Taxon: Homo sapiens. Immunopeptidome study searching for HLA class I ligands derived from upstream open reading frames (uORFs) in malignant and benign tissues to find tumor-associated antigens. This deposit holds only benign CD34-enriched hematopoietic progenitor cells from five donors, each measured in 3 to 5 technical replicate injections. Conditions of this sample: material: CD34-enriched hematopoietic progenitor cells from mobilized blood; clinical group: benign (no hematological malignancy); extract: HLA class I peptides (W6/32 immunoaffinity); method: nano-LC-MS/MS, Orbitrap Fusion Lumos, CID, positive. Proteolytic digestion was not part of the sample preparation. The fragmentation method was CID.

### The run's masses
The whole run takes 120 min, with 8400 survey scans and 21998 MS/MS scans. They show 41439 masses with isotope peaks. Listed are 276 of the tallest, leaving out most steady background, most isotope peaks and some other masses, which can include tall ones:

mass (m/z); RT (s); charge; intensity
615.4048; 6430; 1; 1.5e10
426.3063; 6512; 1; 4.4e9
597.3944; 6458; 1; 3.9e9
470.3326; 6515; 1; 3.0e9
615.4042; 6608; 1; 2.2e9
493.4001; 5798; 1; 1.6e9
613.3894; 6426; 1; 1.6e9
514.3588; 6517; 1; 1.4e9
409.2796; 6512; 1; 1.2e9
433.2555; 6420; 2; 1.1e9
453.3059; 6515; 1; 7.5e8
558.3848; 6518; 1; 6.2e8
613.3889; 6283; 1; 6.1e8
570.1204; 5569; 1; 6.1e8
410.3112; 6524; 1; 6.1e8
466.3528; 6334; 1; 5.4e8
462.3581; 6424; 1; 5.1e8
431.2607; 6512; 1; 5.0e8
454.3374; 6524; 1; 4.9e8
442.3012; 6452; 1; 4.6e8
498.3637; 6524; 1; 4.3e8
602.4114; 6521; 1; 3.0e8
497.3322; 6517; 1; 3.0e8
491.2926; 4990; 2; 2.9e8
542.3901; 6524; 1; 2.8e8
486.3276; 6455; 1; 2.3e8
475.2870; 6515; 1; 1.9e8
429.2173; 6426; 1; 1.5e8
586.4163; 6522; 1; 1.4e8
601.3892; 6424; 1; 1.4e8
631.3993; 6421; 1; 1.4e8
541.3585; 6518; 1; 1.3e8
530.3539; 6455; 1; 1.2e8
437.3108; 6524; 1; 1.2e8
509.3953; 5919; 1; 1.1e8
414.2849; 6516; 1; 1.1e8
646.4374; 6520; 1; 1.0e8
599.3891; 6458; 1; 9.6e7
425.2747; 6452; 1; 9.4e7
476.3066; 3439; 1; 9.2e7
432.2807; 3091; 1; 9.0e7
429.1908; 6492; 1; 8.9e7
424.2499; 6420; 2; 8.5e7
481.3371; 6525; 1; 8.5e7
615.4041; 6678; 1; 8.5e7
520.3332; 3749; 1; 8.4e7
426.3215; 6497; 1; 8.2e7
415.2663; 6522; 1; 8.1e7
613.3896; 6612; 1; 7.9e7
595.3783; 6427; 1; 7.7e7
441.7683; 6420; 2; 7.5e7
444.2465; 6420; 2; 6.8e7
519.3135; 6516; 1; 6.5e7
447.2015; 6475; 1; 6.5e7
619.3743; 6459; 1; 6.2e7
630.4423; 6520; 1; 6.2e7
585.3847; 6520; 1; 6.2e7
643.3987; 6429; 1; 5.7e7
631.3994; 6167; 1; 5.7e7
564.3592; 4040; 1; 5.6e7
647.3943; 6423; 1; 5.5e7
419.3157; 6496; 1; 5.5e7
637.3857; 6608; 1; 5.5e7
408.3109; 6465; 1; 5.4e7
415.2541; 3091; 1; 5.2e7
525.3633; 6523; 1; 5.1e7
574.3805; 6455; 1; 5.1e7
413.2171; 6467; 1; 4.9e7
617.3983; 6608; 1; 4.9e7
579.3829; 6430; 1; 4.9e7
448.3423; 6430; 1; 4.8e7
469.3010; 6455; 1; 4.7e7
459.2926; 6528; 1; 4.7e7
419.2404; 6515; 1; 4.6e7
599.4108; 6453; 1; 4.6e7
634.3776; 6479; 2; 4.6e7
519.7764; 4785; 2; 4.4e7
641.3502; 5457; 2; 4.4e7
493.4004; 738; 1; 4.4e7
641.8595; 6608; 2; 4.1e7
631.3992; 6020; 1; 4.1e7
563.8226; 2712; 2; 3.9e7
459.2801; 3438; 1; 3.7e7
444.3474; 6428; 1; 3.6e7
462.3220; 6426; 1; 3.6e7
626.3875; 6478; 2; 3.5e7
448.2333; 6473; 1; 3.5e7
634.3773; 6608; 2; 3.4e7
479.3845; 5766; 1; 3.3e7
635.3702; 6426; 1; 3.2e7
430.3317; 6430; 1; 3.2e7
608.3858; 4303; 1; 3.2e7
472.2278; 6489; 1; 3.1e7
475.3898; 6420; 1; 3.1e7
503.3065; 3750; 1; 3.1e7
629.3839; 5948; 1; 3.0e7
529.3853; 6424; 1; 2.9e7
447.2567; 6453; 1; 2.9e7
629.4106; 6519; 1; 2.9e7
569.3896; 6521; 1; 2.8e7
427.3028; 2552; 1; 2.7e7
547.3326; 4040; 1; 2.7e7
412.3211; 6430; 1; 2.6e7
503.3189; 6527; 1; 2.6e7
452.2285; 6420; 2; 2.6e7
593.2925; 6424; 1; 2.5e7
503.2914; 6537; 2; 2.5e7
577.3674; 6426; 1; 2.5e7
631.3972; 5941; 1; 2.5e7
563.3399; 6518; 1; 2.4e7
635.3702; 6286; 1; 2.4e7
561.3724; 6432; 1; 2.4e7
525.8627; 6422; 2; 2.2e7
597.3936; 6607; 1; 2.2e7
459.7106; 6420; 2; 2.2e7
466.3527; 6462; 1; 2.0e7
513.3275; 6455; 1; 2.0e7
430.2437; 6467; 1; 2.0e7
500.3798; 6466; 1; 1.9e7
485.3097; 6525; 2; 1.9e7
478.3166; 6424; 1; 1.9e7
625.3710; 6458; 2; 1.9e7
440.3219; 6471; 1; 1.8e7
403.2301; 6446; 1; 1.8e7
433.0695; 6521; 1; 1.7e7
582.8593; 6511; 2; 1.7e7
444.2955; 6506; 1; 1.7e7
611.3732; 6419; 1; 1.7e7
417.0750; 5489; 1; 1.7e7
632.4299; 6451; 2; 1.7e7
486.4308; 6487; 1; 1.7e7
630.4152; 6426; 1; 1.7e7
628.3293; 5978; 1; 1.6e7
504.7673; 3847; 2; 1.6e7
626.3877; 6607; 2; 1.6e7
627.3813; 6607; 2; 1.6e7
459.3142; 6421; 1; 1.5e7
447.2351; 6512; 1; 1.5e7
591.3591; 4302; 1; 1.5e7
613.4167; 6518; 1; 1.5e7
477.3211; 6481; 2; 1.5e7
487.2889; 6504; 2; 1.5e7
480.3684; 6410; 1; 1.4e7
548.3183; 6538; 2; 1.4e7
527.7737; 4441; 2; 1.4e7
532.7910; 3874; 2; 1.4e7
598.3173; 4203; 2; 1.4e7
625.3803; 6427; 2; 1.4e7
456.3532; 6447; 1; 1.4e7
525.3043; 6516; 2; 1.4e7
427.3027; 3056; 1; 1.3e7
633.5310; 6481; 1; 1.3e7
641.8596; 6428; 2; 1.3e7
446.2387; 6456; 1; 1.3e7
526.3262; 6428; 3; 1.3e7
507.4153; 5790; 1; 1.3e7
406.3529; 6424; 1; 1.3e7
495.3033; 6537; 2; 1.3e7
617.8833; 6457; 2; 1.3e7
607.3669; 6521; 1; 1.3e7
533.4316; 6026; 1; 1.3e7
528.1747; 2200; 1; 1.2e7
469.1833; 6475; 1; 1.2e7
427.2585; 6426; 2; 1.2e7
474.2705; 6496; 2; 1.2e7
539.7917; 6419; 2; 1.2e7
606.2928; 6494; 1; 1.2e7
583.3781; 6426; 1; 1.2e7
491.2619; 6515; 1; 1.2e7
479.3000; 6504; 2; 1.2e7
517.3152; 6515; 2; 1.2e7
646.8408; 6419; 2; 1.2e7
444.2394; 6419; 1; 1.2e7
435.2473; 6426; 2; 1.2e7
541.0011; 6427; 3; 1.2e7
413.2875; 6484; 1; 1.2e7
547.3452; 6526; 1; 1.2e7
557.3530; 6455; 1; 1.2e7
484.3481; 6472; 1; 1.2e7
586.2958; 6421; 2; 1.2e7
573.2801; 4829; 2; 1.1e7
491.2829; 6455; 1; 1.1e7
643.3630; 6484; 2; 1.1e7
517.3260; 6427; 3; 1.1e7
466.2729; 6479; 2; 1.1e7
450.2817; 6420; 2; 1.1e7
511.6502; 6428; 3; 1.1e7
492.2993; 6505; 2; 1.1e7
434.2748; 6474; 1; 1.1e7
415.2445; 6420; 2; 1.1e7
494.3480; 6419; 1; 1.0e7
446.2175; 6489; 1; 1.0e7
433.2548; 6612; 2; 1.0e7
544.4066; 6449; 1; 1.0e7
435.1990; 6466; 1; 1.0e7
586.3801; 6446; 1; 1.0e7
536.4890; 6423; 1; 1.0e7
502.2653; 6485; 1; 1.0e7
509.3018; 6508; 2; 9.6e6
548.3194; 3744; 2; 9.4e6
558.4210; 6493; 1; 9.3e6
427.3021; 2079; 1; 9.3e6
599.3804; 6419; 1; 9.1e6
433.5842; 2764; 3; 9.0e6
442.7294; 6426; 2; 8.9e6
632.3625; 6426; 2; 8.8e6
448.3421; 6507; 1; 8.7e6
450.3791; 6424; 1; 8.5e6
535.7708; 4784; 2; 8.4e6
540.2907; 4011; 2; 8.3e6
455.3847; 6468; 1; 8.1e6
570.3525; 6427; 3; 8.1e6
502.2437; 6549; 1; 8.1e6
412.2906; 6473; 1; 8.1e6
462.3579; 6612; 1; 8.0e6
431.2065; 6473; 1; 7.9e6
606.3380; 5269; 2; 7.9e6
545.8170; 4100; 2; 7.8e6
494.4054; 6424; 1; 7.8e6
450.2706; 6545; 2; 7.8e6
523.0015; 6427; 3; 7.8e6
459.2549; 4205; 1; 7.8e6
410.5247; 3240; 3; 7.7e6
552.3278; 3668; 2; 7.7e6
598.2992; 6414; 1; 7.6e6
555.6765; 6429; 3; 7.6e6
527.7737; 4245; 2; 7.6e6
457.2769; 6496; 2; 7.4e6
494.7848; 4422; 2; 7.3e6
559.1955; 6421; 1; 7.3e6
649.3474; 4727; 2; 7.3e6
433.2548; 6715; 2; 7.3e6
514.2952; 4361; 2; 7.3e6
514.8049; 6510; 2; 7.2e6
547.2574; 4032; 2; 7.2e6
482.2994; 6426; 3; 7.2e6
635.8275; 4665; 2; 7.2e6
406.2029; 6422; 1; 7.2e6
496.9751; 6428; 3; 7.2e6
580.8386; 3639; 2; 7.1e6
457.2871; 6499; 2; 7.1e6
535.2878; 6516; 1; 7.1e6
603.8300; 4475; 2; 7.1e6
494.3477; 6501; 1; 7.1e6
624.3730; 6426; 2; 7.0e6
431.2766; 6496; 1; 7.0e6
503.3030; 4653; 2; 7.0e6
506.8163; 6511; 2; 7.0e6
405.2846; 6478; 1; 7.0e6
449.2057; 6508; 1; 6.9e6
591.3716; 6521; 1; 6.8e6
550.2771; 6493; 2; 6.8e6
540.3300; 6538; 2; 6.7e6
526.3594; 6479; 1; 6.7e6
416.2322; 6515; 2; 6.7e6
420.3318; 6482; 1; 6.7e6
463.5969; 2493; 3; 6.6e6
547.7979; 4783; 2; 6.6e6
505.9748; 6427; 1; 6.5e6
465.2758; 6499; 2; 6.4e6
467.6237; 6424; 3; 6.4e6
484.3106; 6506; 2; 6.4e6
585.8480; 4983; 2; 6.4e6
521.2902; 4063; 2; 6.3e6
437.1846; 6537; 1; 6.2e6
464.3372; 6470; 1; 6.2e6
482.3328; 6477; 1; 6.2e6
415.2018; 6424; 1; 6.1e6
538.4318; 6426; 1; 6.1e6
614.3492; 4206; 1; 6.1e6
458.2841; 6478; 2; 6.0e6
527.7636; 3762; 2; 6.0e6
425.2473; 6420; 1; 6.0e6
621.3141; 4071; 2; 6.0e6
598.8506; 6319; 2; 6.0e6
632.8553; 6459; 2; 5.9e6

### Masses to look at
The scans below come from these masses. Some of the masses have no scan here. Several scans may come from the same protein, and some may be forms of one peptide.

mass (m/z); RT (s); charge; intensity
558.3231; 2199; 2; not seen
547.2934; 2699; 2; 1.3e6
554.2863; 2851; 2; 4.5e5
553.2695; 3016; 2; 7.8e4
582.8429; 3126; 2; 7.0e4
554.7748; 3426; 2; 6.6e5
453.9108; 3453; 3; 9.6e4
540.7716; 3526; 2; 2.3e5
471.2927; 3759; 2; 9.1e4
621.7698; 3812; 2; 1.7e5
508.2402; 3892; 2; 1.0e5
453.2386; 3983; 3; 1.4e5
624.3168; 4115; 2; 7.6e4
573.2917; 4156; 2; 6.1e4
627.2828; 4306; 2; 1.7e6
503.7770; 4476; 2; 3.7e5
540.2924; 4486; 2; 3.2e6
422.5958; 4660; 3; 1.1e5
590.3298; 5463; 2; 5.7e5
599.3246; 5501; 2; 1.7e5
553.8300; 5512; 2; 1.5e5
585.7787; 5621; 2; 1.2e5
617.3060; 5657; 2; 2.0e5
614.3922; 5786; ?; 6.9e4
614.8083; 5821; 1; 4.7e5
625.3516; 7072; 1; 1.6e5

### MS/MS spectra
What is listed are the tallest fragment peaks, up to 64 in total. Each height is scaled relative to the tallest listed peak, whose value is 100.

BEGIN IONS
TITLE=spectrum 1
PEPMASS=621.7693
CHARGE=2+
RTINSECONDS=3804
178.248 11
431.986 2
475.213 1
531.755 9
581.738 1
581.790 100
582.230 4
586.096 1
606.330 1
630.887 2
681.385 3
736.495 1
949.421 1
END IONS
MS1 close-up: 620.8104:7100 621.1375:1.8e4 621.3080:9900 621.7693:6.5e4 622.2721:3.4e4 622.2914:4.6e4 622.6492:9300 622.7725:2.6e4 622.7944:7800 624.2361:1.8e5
First choice: none found

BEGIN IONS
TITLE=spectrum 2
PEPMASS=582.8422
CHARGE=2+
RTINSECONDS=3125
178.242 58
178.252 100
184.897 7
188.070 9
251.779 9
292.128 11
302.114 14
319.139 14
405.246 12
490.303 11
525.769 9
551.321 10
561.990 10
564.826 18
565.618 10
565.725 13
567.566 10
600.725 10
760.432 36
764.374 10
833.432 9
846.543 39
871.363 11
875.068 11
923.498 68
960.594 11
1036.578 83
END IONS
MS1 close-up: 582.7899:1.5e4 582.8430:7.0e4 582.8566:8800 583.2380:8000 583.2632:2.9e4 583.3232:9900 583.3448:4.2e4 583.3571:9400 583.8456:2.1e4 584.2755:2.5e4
First choice: KLYTKVINW
Est. probability: 99%
Not ruled out: none close
Identified fragments: 302.114 y2-NH3, 319.139 y2, 405.246 b3, 760.432 y6, 846.543 b7, 923.498 y7, 1036.578 y8

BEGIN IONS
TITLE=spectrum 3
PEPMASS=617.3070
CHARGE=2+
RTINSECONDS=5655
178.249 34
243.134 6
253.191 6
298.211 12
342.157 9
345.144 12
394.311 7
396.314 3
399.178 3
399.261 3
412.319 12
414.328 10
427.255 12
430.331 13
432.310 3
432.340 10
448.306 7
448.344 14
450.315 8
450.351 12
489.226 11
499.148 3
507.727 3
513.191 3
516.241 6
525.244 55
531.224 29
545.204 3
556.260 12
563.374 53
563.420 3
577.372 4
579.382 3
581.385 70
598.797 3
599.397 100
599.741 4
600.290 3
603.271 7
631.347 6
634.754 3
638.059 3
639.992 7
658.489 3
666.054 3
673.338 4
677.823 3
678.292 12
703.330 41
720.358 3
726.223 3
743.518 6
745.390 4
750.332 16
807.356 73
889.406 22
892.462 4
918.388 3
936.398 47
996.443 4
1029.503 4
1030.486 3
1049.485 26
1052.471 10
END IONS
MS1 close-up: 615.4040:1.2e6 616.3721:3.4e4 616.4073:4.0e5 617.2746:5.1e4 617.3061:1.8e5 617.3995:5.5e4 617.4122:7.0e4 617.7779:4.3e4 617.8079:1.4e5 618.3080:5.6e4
First choice: ALLEGFNFHW
Est. probability: 99%
Not ruled out: none close
Identified fragments: 298.211 b3, 342.157 y2, 399.178 NFH internal, 399.261 a4, 427.255 b4, 489.226 y3, 516.241 y8-H2O++, 525.244 y8++, 603.271 y4, 631.347 b6, 745.390 b7, 750.332 y5, 807.356 y6, 892.462 b8, 918.388 y7-H2O, 936.398 y7, 1029.503 b9, 1049.485 y8

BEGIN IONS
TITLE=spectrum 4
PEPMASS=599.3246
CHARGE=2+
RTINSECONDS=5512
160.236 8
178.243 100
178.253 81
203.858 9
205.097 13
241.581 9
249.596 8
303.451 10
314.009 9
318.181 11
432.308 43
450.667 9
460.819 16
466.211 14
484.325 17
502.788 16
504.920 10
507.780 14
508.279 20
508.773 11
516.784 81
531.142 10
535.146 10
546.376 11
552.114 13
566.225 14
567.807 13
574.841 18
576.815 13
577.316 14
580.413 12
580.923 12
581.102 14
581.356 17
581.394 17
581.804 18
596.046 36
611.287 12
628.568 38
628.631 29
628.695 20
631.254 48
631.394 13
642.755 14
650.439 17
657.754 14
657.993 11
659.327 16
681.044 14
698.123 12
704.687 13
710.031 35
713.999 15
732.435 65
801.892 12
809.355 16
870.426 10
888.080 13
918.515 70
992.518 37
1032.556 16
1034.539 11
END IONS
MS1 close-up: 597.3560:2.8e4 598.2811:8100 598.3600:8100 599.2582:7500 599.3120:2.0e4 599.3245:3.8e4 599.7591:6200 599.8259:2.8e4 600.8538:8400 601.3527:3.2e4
First choice: ITLRFTWNF
Est. probability: 99%
Not ruled out: none close
Identified fragments: 466.211 y3, 484.325 b4, 507.780 b8-H2O++, 508.279 b8-NH3++, 516.784 b8++, 631.394 b5, 732.435 b6, 870.426 y6, 918.515 b7, 1032.556 b8

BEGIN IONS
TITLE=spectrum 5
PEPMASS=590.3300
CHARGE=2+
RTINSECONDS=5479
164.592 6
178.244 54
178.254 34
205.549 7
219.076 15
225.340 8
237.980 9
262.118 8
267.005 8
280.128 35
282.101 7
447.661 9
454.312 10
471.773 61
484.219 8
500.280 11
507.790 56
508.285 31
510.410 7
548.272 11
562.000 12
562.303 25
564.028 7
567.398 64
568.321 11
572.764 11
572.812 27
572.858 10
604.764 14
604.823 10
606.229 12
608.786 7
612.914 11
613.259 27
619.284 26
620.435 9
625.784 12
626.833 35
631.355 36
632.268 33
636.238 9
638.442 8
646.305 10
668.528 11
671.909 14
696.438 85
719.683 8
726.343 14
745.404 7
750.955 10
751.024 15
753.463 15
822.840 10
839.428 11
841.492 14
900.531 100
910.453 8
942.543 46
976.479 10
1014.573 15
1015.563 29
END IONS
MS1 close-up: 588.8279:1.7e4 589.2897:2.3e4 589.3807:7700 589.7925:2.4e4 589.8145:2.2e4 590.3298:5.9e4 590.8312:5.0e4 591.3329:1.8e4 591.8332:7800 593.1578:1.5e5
First choice: RIALLEGFNF
Est. probability: 99%
Not ruled out: none close
Identified fragments: 262.118 y2-H2O, 280.128 y2, 454.312 b4, 484.219 y4, 507.790 b9++, 567.398 b5, 613.259 y5, 696.438 b6, 726.343 y6, 753.463 b7, 839.428 y7, 900.531 b8, 1014.573 b9

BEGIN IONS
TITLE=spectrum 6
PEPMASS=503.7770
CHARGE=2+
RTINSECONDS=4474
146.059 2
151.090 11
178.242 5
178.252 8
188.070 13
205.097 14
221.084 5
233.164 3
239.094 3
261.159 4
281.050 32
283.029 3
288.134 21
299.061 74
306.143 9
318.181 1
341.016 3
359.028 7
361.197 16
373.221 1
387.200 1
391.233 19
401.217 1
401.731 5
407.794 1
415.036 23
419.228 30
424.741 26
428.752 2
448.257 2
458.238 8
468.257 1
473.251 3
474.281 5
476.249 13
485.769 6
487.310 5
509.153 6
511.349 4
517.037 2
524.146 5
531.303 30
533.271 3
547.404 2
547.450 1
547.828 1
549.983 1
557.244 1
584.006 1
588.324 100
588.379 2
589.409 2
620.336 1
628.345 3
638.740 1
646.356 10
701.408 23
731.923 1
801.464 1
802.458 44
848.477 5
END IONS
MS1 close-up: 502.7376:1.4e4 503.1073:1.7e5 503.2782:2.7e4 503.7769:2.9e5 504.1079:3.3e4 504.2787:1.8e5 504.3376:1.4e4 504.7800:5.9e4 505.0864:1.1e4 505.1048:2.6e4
First choice: ASFIGGIRW
Est. probability: 99%
Not ruled out: none close
Identified fragments: 205.097 y1, 233.164 FI-CO internal, 261.159 FI internal, 288.134 b3-H2O, 306.143 b3, 318.181 FIG internal, 361.197 y2, 391.233 a4, 401.217 b4-H2O, 401.731 b8++, 419.228 b4, 424.741 y7++, 448.257 a5, 458.238 b5-H2O, 468.257 y8++, 474.281 y3, 476.249 b5, 531.303 y4, 533.271 b6, 588.324 y5, 628.345 b7-H2O, 646.356 b7, 701.408 y6, 802.458 b8, 848.477 y7

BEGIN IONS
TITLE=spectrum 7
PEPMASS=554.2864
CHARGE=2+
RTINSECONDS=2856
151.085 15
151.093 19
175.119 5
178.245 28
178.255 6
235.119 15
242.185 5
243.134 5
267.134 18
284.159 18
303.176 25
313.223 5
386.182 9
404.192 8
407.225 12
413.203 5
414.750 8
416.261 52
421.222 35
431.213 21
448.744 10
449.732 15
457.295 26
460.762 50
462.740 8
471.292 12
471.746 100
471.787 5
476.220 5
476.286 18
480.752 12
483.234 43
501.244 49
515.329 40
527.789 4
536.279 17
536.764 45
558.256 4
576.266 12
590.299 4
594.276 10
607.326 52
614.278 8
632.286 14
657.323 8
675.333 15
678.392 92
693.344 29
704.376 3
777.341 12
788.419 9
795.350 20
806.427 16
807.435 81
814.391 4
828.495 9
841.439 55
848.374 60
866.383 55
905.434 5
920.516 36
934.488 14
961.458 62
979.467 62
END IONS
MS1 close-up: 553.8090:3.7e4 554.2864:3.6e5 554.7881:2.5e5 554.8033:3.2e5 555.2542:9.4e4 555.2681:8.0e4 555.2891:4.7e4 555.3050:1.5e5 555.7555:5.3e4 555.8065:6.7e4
First choice: KLAYMPHTF
Est. probability: 99%
Not ruled out: none close
Identified fragments: 235.119 PH internal, 242.185 b2, 267.134 y2, 313.223 b3, 386.182 y3-H2O, 404.192 y3, 421.222 b7++, 462.740 b8-H2O++, 471.746 b8++, 476.286 b4, 483.234 y4-H2O, 501.244 y4, 590.299 b5-NH3, 607.326 b5, 614.278 y5-H2O, 632.286 y5, 704.376 b6, 777.341 y6-H2O, 795.350 y6, 841.439 b7, 848.374 y7-H2O, 866.383 y7, 961.458 y8-H2O, 979.467 y8

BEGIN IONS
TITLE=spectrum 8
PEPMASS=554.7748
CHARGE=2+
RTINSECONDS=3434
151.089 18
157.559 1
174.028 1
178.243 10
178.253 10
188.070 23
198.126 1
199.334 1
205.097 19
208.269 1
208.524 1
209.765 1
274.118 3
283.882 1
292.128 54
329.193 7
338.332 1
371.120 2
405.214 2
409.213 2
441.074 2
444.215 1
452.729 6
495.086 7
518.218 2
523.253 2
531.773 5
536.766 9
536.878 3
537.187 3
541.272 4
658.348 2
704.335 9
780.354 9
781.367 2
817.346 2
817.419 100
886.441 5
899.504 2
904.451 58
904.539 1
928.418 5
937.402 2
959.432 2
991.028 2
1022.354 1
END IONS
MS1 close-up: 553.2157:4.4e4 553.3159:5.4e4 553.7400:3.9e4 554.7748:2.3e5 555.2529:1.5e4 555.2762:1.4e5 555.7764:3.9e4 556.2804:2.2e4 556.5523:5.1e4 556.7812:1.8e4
First choice: ATRPDYISW
Est. probability: 99%
Not ruled out: none close
Identified fragments: 205.097 y1, 274.118 y2-H2O, 292.128 y2, 329.193 b3, 405.214 y3, 409.213 b7++, 444.215 b8-NH3++, 452.729 b8++, 541.272 b5, 704.335 b6, 780.354 y6, 817.419 b7, 886.441 b8-H2O, 904.451 b8

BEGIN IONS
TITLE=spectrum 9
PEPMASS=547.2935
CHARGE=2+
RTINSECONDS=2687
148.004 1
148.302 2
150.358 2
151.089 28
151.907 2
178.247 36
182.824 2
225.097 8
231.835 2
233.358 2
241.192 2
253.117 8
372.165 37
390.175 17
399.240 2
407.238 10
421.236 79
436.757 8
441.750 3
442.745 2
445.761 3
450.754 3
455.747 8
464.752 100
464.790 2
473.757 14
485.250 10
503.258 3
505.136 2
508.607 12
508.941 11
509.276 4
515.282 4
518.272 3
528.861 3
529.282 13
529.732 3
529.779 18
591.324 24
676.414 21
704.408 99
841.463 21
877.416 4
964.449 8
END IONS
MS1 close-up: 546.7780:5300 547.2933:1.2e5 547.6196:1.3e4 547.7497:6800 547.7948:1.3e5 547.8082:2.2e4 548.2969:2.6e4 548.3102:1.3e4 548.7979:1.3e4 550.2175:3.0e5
First choice: RSLAYIHSF
Est. probability: 99%
Not ruled out: none close
Identified fragments: 225.097 HS internal, 253.117 y2, 372.165 y3-H2O, 390.175 y3, 421.236 b7++, 455.747 b8-H2O++, 464.752 b8++, 485.250 y4-H2O, 503.258 y4, 591.324 b5, 676.414 a6, 704.408 b6, 841.463 b7

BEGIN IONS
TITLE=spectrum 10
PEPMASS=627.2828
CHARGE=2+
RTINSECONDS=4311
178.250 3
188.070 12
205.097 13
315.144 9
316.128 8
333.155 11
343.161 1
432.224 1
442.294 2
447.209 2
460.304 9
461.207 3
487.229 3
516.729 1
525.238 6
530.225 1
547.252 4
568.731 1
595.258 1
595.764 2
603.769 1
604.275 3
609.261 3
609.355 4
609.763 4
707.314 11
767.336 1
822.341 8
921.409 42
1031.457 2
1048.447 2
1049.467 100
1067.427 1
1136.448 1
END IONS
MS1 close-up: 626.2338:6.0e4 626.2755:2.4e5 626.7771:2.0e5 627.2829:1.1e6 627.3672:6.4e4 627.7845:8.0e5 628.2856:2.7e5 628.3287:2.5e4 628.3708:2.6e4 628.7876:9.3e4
First choice: KGWDGYDVQW
Est. probability: 99%
Not ruled out: none close
Identified fragments: 205.097 y1, 315.144 y2-H2O, 316.128 y2-NH3, 333.155 y2, 343.161 DVQ internal, 432.224 y3, 461.207 b8++, 487.229 b4, 516.729 b9-NH3++, 525.238 b9++, 530.225 y4-NH3, 547.252 y4, 707.314 b6, 767.336 y6, 822.341 b7, 921.409 b8, 1031.457 b9-H2O, 1049.467 b9

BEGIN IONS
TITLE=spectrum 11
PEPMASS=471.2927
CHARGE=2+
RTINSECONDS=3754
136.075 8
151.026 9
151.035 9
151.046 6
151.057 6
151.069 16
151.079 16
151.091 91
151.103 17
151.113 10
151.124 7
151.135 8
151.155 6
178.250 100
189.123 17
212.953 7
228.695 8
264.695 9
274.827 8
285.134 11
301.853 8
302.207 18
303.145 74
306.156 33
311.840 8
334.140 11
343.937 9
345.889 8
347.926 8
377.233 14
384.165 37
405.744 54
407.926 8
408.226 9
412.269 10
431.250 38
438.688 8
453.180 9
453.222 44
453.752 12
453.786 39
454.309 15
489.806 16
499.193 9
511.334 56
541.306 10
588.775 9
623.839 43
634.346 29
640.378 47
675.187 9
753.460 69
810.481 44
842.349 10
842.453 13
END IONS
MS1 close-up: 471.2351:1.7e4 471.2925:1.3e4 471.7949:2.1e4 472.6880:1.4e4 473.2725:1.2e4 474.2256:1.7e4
First choice: RILQELGL
Est. probability: 40%
Not ruled out: RLAAVELGL (confidence 25%)
Identified fragments under the best match: 189.123 y2, 302.207 y3, 377.233 b6++, 405.744 b7++, 431.250 y4, 511.334 b4, 640.378 b5, 753.460 b6, 810.481 b7

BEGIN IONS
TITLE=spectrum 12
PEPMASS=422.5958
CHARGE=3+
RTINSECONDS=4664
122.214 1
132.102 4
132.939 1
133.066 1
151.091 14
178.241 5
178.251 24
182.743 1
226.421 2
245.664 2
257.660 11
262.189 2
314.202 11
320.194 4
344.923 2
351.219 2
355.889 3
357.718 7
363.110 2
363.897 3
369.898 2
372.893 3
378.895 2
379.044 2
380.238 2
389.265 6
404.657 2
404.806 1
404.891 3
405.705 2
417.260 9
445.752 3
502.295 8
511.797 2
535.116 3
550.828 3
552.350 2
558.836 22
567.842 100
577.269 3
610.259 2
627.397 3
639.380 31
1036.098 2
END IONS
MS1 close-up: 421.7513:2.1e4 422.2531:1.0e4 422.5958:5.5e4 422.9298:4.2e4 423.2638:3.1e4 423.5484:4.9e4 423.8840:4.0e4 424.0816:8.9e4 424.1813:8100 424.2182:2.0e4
First choice: RLFPLSGHLLL
Est. probability: 99%
Not ruled out: none close
Identified fragments: 132.102 y1, 257.660 b4++, 314.202 b5++, 320.194 y6++, 357.718 b6++, 389.265 a3, 417.260 b3, 445.752 b8-H2O++, 502.295 b9-H2O++, 552.350 y5, 558.836 b10-H2O++, 567.842 b10++, 627.397 b5, 639.380 y6

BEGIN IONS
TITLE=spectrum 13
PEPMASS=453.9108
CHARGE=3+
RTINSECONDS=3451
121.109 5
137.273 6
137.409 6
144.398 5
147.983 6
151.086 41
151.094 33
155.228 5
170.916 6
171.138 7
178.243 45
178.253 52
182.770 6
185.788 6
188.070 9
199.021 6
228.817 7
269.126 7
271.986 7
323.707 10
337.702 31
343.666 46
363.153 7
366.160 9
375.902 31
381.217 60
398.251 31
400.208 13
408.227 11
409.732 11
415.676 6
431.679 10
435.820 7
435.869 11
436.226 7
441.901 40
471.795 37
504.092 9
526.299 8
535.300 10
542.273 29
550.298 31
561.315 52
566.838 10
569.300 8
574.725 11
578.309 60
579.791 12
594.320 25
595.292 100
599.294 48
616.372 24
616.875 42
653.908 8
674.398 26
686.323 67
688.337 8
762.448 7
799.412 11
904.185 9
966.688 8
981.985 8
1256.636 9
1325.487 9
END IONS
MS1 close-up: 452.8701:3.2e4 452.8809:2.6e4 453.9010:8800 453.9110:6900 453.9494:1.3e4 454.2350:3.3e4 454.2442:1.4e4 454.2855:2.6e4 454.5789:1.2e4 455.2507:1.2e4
First choice: RQIYLSGLHSW
Est. probability: 99%
Not ruled out: none close
Identified fragments: 337.702 b5++, 343.666 y6++, 381.217 b6++, 398.251 b3, 400.208 y7++, 409.732 b7++, 542.273 y4, 561.315 b4, 599.294 y5, 674.398 b5, 686.323 y6, 799.412 y7

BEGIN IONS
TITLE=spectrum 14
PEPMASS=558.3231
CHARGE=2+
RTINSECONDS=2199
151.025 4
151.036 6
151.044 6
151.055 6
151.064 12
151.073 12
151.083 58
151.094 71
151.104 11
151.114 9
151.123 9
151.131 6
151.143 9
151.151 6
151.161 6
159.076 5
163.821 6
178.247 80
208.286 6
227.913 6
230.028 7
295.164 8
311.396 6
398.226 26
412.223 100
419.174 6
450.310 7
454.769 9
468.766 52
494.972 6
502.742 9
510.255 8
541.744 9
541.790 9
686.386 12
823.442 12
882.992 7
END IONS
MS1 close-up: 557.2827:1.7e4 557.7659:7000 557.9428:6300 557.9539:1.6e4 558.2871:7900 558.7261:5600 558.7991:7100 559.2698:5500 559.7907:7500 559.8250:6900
First choice: unassigned

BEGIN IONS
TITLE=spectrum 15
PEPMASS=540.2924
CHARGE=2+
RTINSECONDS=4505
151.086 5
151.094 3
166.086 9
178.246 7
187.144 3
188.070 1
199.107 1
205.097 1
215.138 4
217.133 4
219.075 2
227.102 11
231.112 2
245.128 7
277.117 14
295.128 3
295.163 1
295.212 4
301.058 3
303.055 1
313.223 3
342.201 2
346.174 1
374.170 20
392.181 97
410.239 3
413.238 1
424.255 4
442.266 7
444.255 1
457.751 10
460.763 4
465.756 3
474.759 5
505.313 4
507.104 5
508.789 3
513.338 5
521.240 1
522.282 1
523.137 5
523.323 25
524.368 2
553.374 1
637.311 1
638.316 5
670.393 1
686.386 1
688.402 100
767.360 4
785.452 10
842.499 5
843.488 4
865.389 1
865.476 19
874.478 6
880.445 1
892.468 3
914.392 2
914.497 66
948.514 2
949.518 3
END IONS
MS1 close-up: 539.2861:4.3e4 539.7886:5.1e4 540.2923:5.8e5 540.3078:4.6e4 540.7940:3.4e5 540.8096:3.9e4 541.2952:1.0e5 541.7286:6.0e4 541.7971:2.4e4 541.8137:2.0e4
First choice: KALEVFPEF
Est. probability: 99%
Not ruled out: none close
Identified fragments: 166.086 y1, 199.107 PE-CO internal, 217.133 FP-CO internal, 227.102 PE internal, 245.128 FP internal, 277.117 y2-H2O, 295.128 y2, 295.212 b3-H2O, 313.223 b3, 342.201 LEV internal, 374.170 y3-H2O, 392.181 y3, 413.238 ALEV internal, 424.255 b4-H2O, 442.266 b4, 457.751 b8++, 521.240 y4-H2O, 523.323 b5-H2O, 638.316 y5, 670.393 b6-H2O, 688.402 b6, 767.360 y6, 785.452 b7, 880.445 y7, 914.497 b8

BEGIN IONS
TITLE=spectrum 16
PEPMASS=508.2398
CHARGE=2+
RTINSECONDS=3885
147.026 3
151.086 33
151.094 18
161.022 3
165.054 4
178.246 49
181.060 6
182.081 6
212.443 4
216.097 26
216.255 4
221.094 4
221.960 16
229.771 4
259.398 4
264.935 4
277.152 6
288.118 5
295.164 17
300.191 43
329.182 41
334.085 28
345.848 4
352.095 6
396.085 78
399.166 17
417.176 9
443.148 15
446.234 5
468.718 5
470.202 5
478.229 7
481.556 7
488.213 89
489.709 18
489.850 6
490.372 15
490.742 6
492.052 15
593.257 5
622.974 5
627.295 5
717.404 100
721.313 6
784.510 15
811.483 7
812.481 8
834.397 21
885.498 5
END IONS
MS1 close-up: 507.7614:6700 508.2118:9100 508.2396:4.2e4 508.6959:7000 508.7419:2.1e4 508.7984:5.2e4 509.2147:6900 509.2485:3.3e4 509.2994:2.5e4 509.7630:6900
First choice: ASEAFSQLY
Est. probability: 95%
Not ruled out: none close
Identified fragments: 182.081 y1, 277.152 y2-H2O, 288.118 b3, 295.164 y2, 488.213 b5-H2O, 593.257 b6, 721.313 b7, 834.397 b8

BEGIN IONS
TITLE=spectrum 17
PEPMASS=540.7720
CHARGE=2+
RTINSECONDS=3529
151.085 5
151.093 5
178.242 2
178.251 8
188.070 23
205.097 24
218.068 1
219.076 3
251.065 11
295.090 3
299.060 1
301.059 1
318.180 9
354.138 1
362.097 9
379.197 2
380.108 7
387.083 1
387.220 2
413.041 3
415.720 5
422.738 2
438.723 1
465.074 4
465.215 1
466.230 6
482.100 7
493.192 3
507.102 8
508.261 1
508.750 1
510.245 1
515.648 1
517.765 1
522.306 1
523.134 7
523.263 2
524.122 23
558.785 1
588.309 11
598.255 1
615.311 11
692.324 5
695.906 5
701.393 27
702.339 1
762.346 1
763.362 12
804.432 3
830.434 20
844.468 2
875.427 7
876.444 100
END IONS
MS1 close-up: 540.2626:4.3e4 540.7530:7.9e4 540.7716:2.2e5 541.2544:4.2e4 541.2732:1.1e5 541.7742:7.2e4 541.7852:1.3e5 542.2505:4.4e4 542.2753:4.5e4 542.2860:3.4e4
First choice: KSYSPEALW
Est. probability: 99%
Not ruled out: none close
Identified fragments: 205.097 y1, 318.180 y2, 379.197 b3, 438.723 b8++, 466.230 b4, 615.311 y5, 692.324 b6, 702.339 y6, 763.362 b7, 876.444 b8

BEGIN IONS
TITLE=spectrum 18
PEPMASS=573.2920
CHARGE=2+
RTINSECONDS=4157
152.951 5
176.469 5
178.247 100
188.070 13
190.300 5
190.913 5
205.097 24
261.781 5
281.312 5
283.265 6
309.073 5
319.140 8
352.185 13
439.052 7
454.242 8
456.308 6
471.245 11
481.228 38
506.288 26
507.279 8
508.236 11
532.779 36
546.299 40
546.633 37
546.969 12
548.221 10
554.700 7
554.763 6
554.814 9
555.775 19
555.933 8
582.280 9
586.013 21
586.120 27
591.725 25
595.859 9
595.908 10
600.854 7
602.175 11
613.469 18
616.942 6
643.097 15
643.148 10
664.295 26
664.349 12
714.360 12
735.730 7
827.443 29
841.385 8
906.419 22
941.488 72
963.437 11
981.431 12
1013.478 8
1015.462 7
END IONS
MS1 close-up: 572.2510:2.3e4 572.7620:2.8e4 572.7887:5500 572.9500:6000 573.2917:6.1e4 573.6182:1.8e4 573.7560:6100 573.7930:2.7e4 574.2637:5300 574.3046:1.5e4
First choice: RAPEIM[Oxidation]LNW
Est. probability: 99%
Not ruled out: none close
Identified fragments: 205.097 y1, 319.140 y2, 454.242 b4, 471.245 b8++, 714.360 b6, 827.443 b7, 941.488 b8

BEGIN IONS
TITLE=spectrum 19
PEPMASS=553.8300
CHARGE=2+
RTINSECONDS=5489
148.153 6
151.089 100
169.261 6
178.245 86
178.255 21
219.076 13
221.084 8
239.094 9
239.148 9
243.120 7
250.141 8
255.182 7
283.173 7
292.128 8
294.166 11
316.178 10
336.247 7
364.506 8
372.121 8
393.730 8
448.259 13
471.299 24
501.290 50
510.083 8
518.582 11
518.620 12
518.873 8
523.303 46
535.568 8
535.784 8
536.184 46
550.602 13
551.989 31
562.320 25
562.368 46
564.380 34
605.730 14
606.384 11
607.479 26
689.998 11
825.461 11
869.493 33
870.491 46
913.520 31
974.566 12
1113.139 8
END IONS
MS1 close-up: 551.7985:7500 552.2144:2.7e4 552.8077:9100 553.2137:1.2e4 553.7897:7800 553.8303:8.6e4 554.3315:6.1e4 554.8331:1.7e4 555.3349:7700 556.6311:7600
First choice: unidentified

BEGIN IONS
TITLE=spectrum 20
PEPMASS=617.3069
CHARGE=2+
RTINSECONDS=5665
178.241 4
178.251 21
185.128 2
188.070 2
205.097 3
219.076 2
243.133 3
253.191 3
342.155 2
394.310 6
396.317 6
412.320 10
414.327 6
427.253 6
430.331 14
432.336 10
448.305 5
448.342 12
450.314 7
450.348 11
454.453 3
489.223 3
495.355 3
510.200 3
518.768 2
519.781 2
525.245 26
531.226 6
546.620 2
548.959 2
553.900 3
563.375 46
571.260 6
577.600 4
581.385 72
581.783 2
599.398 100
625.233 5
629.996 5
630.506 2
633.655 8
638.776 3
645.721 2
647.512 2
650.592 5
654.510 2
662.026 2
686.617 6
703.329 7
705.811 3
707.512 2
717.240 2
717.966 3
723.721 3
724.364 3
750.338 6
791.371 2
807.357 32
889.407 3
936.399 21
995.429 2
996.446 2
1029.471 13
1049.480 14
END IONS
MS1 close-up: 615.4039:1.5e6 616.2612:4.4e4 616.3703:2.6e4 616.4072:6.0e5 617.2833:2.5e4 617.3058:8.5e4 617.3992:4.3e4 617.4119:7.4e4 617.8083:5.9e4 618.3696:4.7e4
Same precursor as scan 3 and at about the same time. Shared peaks include scan 3's b4, y2, y3, y5, y6, y7, y8 and y8++.
First choice: ALLEGFNFHW
Est. probability: 99%
Not ruled out: none close
Identified fragments: 185.128 b2, 205.097 y1, 342.155 y2, 427.253 b4, 489.223 y3, 525.245 y8++, 581.783 y9++, 750.338 y5, 807.357 y6, 936.399 y7, 1049.480 y8

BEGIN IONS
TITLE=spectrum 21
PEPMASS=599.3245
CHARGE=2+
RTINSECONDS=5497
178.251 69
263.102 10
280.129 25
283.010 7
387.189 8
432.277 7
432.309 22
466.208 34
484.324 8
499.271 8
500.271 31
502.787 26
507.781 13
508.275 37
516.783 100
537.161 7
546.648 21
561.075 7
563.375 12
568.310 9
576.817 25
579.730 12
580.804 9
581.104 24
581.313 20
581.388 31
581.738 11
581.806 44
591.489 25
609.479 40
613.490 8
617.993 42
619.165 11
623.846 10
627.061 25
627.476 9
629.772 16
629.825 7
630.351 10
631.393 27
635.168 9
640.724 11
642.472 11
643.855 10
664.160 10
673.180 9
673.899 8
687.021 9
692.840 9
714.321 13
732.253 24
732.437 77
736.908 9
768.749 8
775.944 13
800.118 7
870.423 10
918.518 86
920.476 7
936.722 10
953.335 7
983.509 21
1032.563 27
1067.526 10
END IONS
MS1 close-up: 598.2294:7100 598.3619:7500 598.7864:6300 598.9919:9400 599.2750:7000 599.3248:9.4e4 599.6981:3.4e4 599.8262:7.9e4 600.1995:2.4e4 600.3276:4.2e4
The same precursor as scan 4 and at about the same time. Recurring here: scan 4's b4, b5, b6, b7, b8, b8++, y3 and y6.
First choice: ITLRFTWNF
Est. probability: 99%
Not ruled out: none close
Identified fragments: 263.102 y2-NH3, 280.129 y2, 466.208 y3, 484.324 b4, 507.781 b8-H2O++, 508.275 b8-NH3++, 516.783 b8++, 631.393 b5, 714.321 y5, 732.437 b6, 870.423 y6, 918.518 b7, 983.509 y7, 1032.563 b8, 1067.526 y8-NH3

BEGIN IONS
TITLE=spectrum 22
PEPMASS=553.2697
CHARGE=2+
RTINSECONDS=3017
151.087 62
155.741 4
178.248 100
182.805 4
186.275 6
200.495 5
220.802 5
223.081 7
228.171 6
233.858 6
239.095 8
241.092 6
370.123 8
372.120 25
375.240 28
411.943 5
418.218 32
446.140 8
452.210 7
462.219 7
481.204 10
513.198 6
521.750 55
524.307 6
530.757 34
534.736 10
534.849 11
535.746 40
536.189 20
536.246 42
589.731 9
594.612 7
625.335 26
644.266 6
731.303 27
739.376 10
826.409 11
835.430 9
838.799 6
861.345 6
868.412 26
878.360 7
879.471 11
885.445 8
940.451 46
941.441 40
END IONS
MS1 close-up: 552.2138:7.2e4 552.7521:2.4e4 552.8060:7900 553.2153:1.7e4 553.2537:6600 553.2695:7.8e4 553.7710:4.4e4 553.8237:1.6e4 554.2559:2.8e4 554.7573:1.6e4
First choice: KVFSYNSNF
Est. probability: 99%
Not ruled out: none close
Identified fragments: 228.171 b2, 375.240 b3, 462.219 b8-NH3++, 481.204 y4, 625.335 b5, 644.266 y5, 731.303 y6, 739.376 b6, 826.409 b7, 861.345 y7-NH3, 878.360 y7, 940.451 b8

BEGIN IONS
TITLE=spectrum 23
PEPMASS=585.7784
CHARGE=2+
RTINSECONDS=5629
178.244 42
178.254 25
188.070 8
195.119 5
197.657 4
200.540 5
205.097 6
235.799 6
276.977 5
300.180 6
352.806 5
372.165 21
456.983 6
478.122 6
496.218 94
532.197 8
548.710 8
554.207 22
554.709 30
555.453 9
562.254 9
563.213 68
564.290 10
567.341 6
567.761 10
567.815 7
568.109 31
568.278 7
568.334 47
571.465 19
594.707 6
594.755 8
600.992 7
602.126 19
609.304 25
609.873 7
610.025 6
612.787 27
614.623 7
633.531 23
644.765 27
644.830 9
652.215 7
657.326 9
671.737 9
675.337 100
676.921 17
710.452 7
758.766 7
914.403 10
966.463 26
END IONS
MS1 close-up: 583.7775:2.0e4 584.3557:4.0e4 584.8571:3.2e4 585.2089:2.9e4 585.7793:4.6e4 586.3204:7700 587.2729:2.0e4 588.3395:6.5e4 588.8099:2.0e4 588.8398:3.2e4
First choice: MTLSEIYQW
Est. probability: 90%
Not ruled out: none close
Identified fragments: 205.097 y1, 496.218 y3, 562.254 b5, 609.304 y4, 657.326 b6-H2O, 675.337 b6, 966.463 b8

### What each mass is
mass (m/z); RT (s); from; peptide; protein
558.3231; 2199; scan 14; unassigned; -
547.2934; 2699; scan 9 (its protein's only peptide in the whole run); RSLAYIHSF; GSK3B (rests on one peptide)
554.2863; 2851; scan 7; KLAYMPHTF; OGT
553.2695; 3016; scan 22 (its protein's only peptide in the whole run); KVFSYNSNF; ZNF480 (rests on one peptide)
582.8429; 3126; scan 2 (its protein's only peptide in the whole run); KLYTKVINW; IVNS1ABP (rests on one peptide)
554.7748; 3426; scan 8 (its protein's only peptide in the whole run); ATRPDYISW; TUBG1 (rests on one peptide)
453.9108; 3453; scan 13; RQIYLSGLHSW; CPT1A
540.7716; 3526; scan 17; KSYSPEALW; SPG11
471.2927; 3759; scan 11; RILQELGL (only a guess); -
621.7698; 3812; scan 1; unassigned; -
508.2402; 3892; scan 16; ASEAFSQLY; AHDC1
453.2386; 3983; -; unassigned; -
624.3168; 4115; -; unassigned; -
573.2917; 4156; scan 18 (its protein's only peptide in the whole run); RAPEIM[Oxidation]LNW; MAPK14 (or a close relative) (rests on one peptide)
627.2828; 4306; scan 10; KGWDGYDVQW; SARAF
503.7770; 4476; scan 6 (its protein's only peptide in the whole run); ASFIGGIRW; SLC35C2 (rests on one peptide)
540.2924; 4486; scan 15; KALEVFPEF; OGT
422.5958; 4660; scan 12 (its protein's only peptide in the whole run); RLFPLSGHLLL; CDC40 (rests on one peptide)
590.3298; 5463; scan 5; RIALLEGFNF; MMACHC
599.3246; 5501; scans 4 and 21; ITLRFTWNF; PIEZO1
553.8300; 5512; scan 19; unassigned; -
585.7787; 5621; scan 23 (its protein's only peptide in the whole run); MTLSEIYQW; FOXJ3 (rests on one peptide)
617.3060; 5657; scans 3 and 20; ALLEGFNFHW; MMACHC
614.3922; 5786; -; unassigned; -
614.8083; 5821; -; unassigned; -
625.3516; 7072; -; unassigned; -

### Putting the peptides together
- Scans 3, 5 and 20: 2 peptides of Cyanocobalamin reductase / alkylcobalamin dealkylase (MMACHC, Q9Y4U1). These scans cover residues 189-200 of its 282 residues.
- Scans 7 and 15: 2 peptides of UDP-N-acetylglucosamine--peptide N-acetylglucosaminyltransferase 110 kDa subunit (OGT, O15294). These scans cover residues 352-360 and 695-703 of its 1046 residues.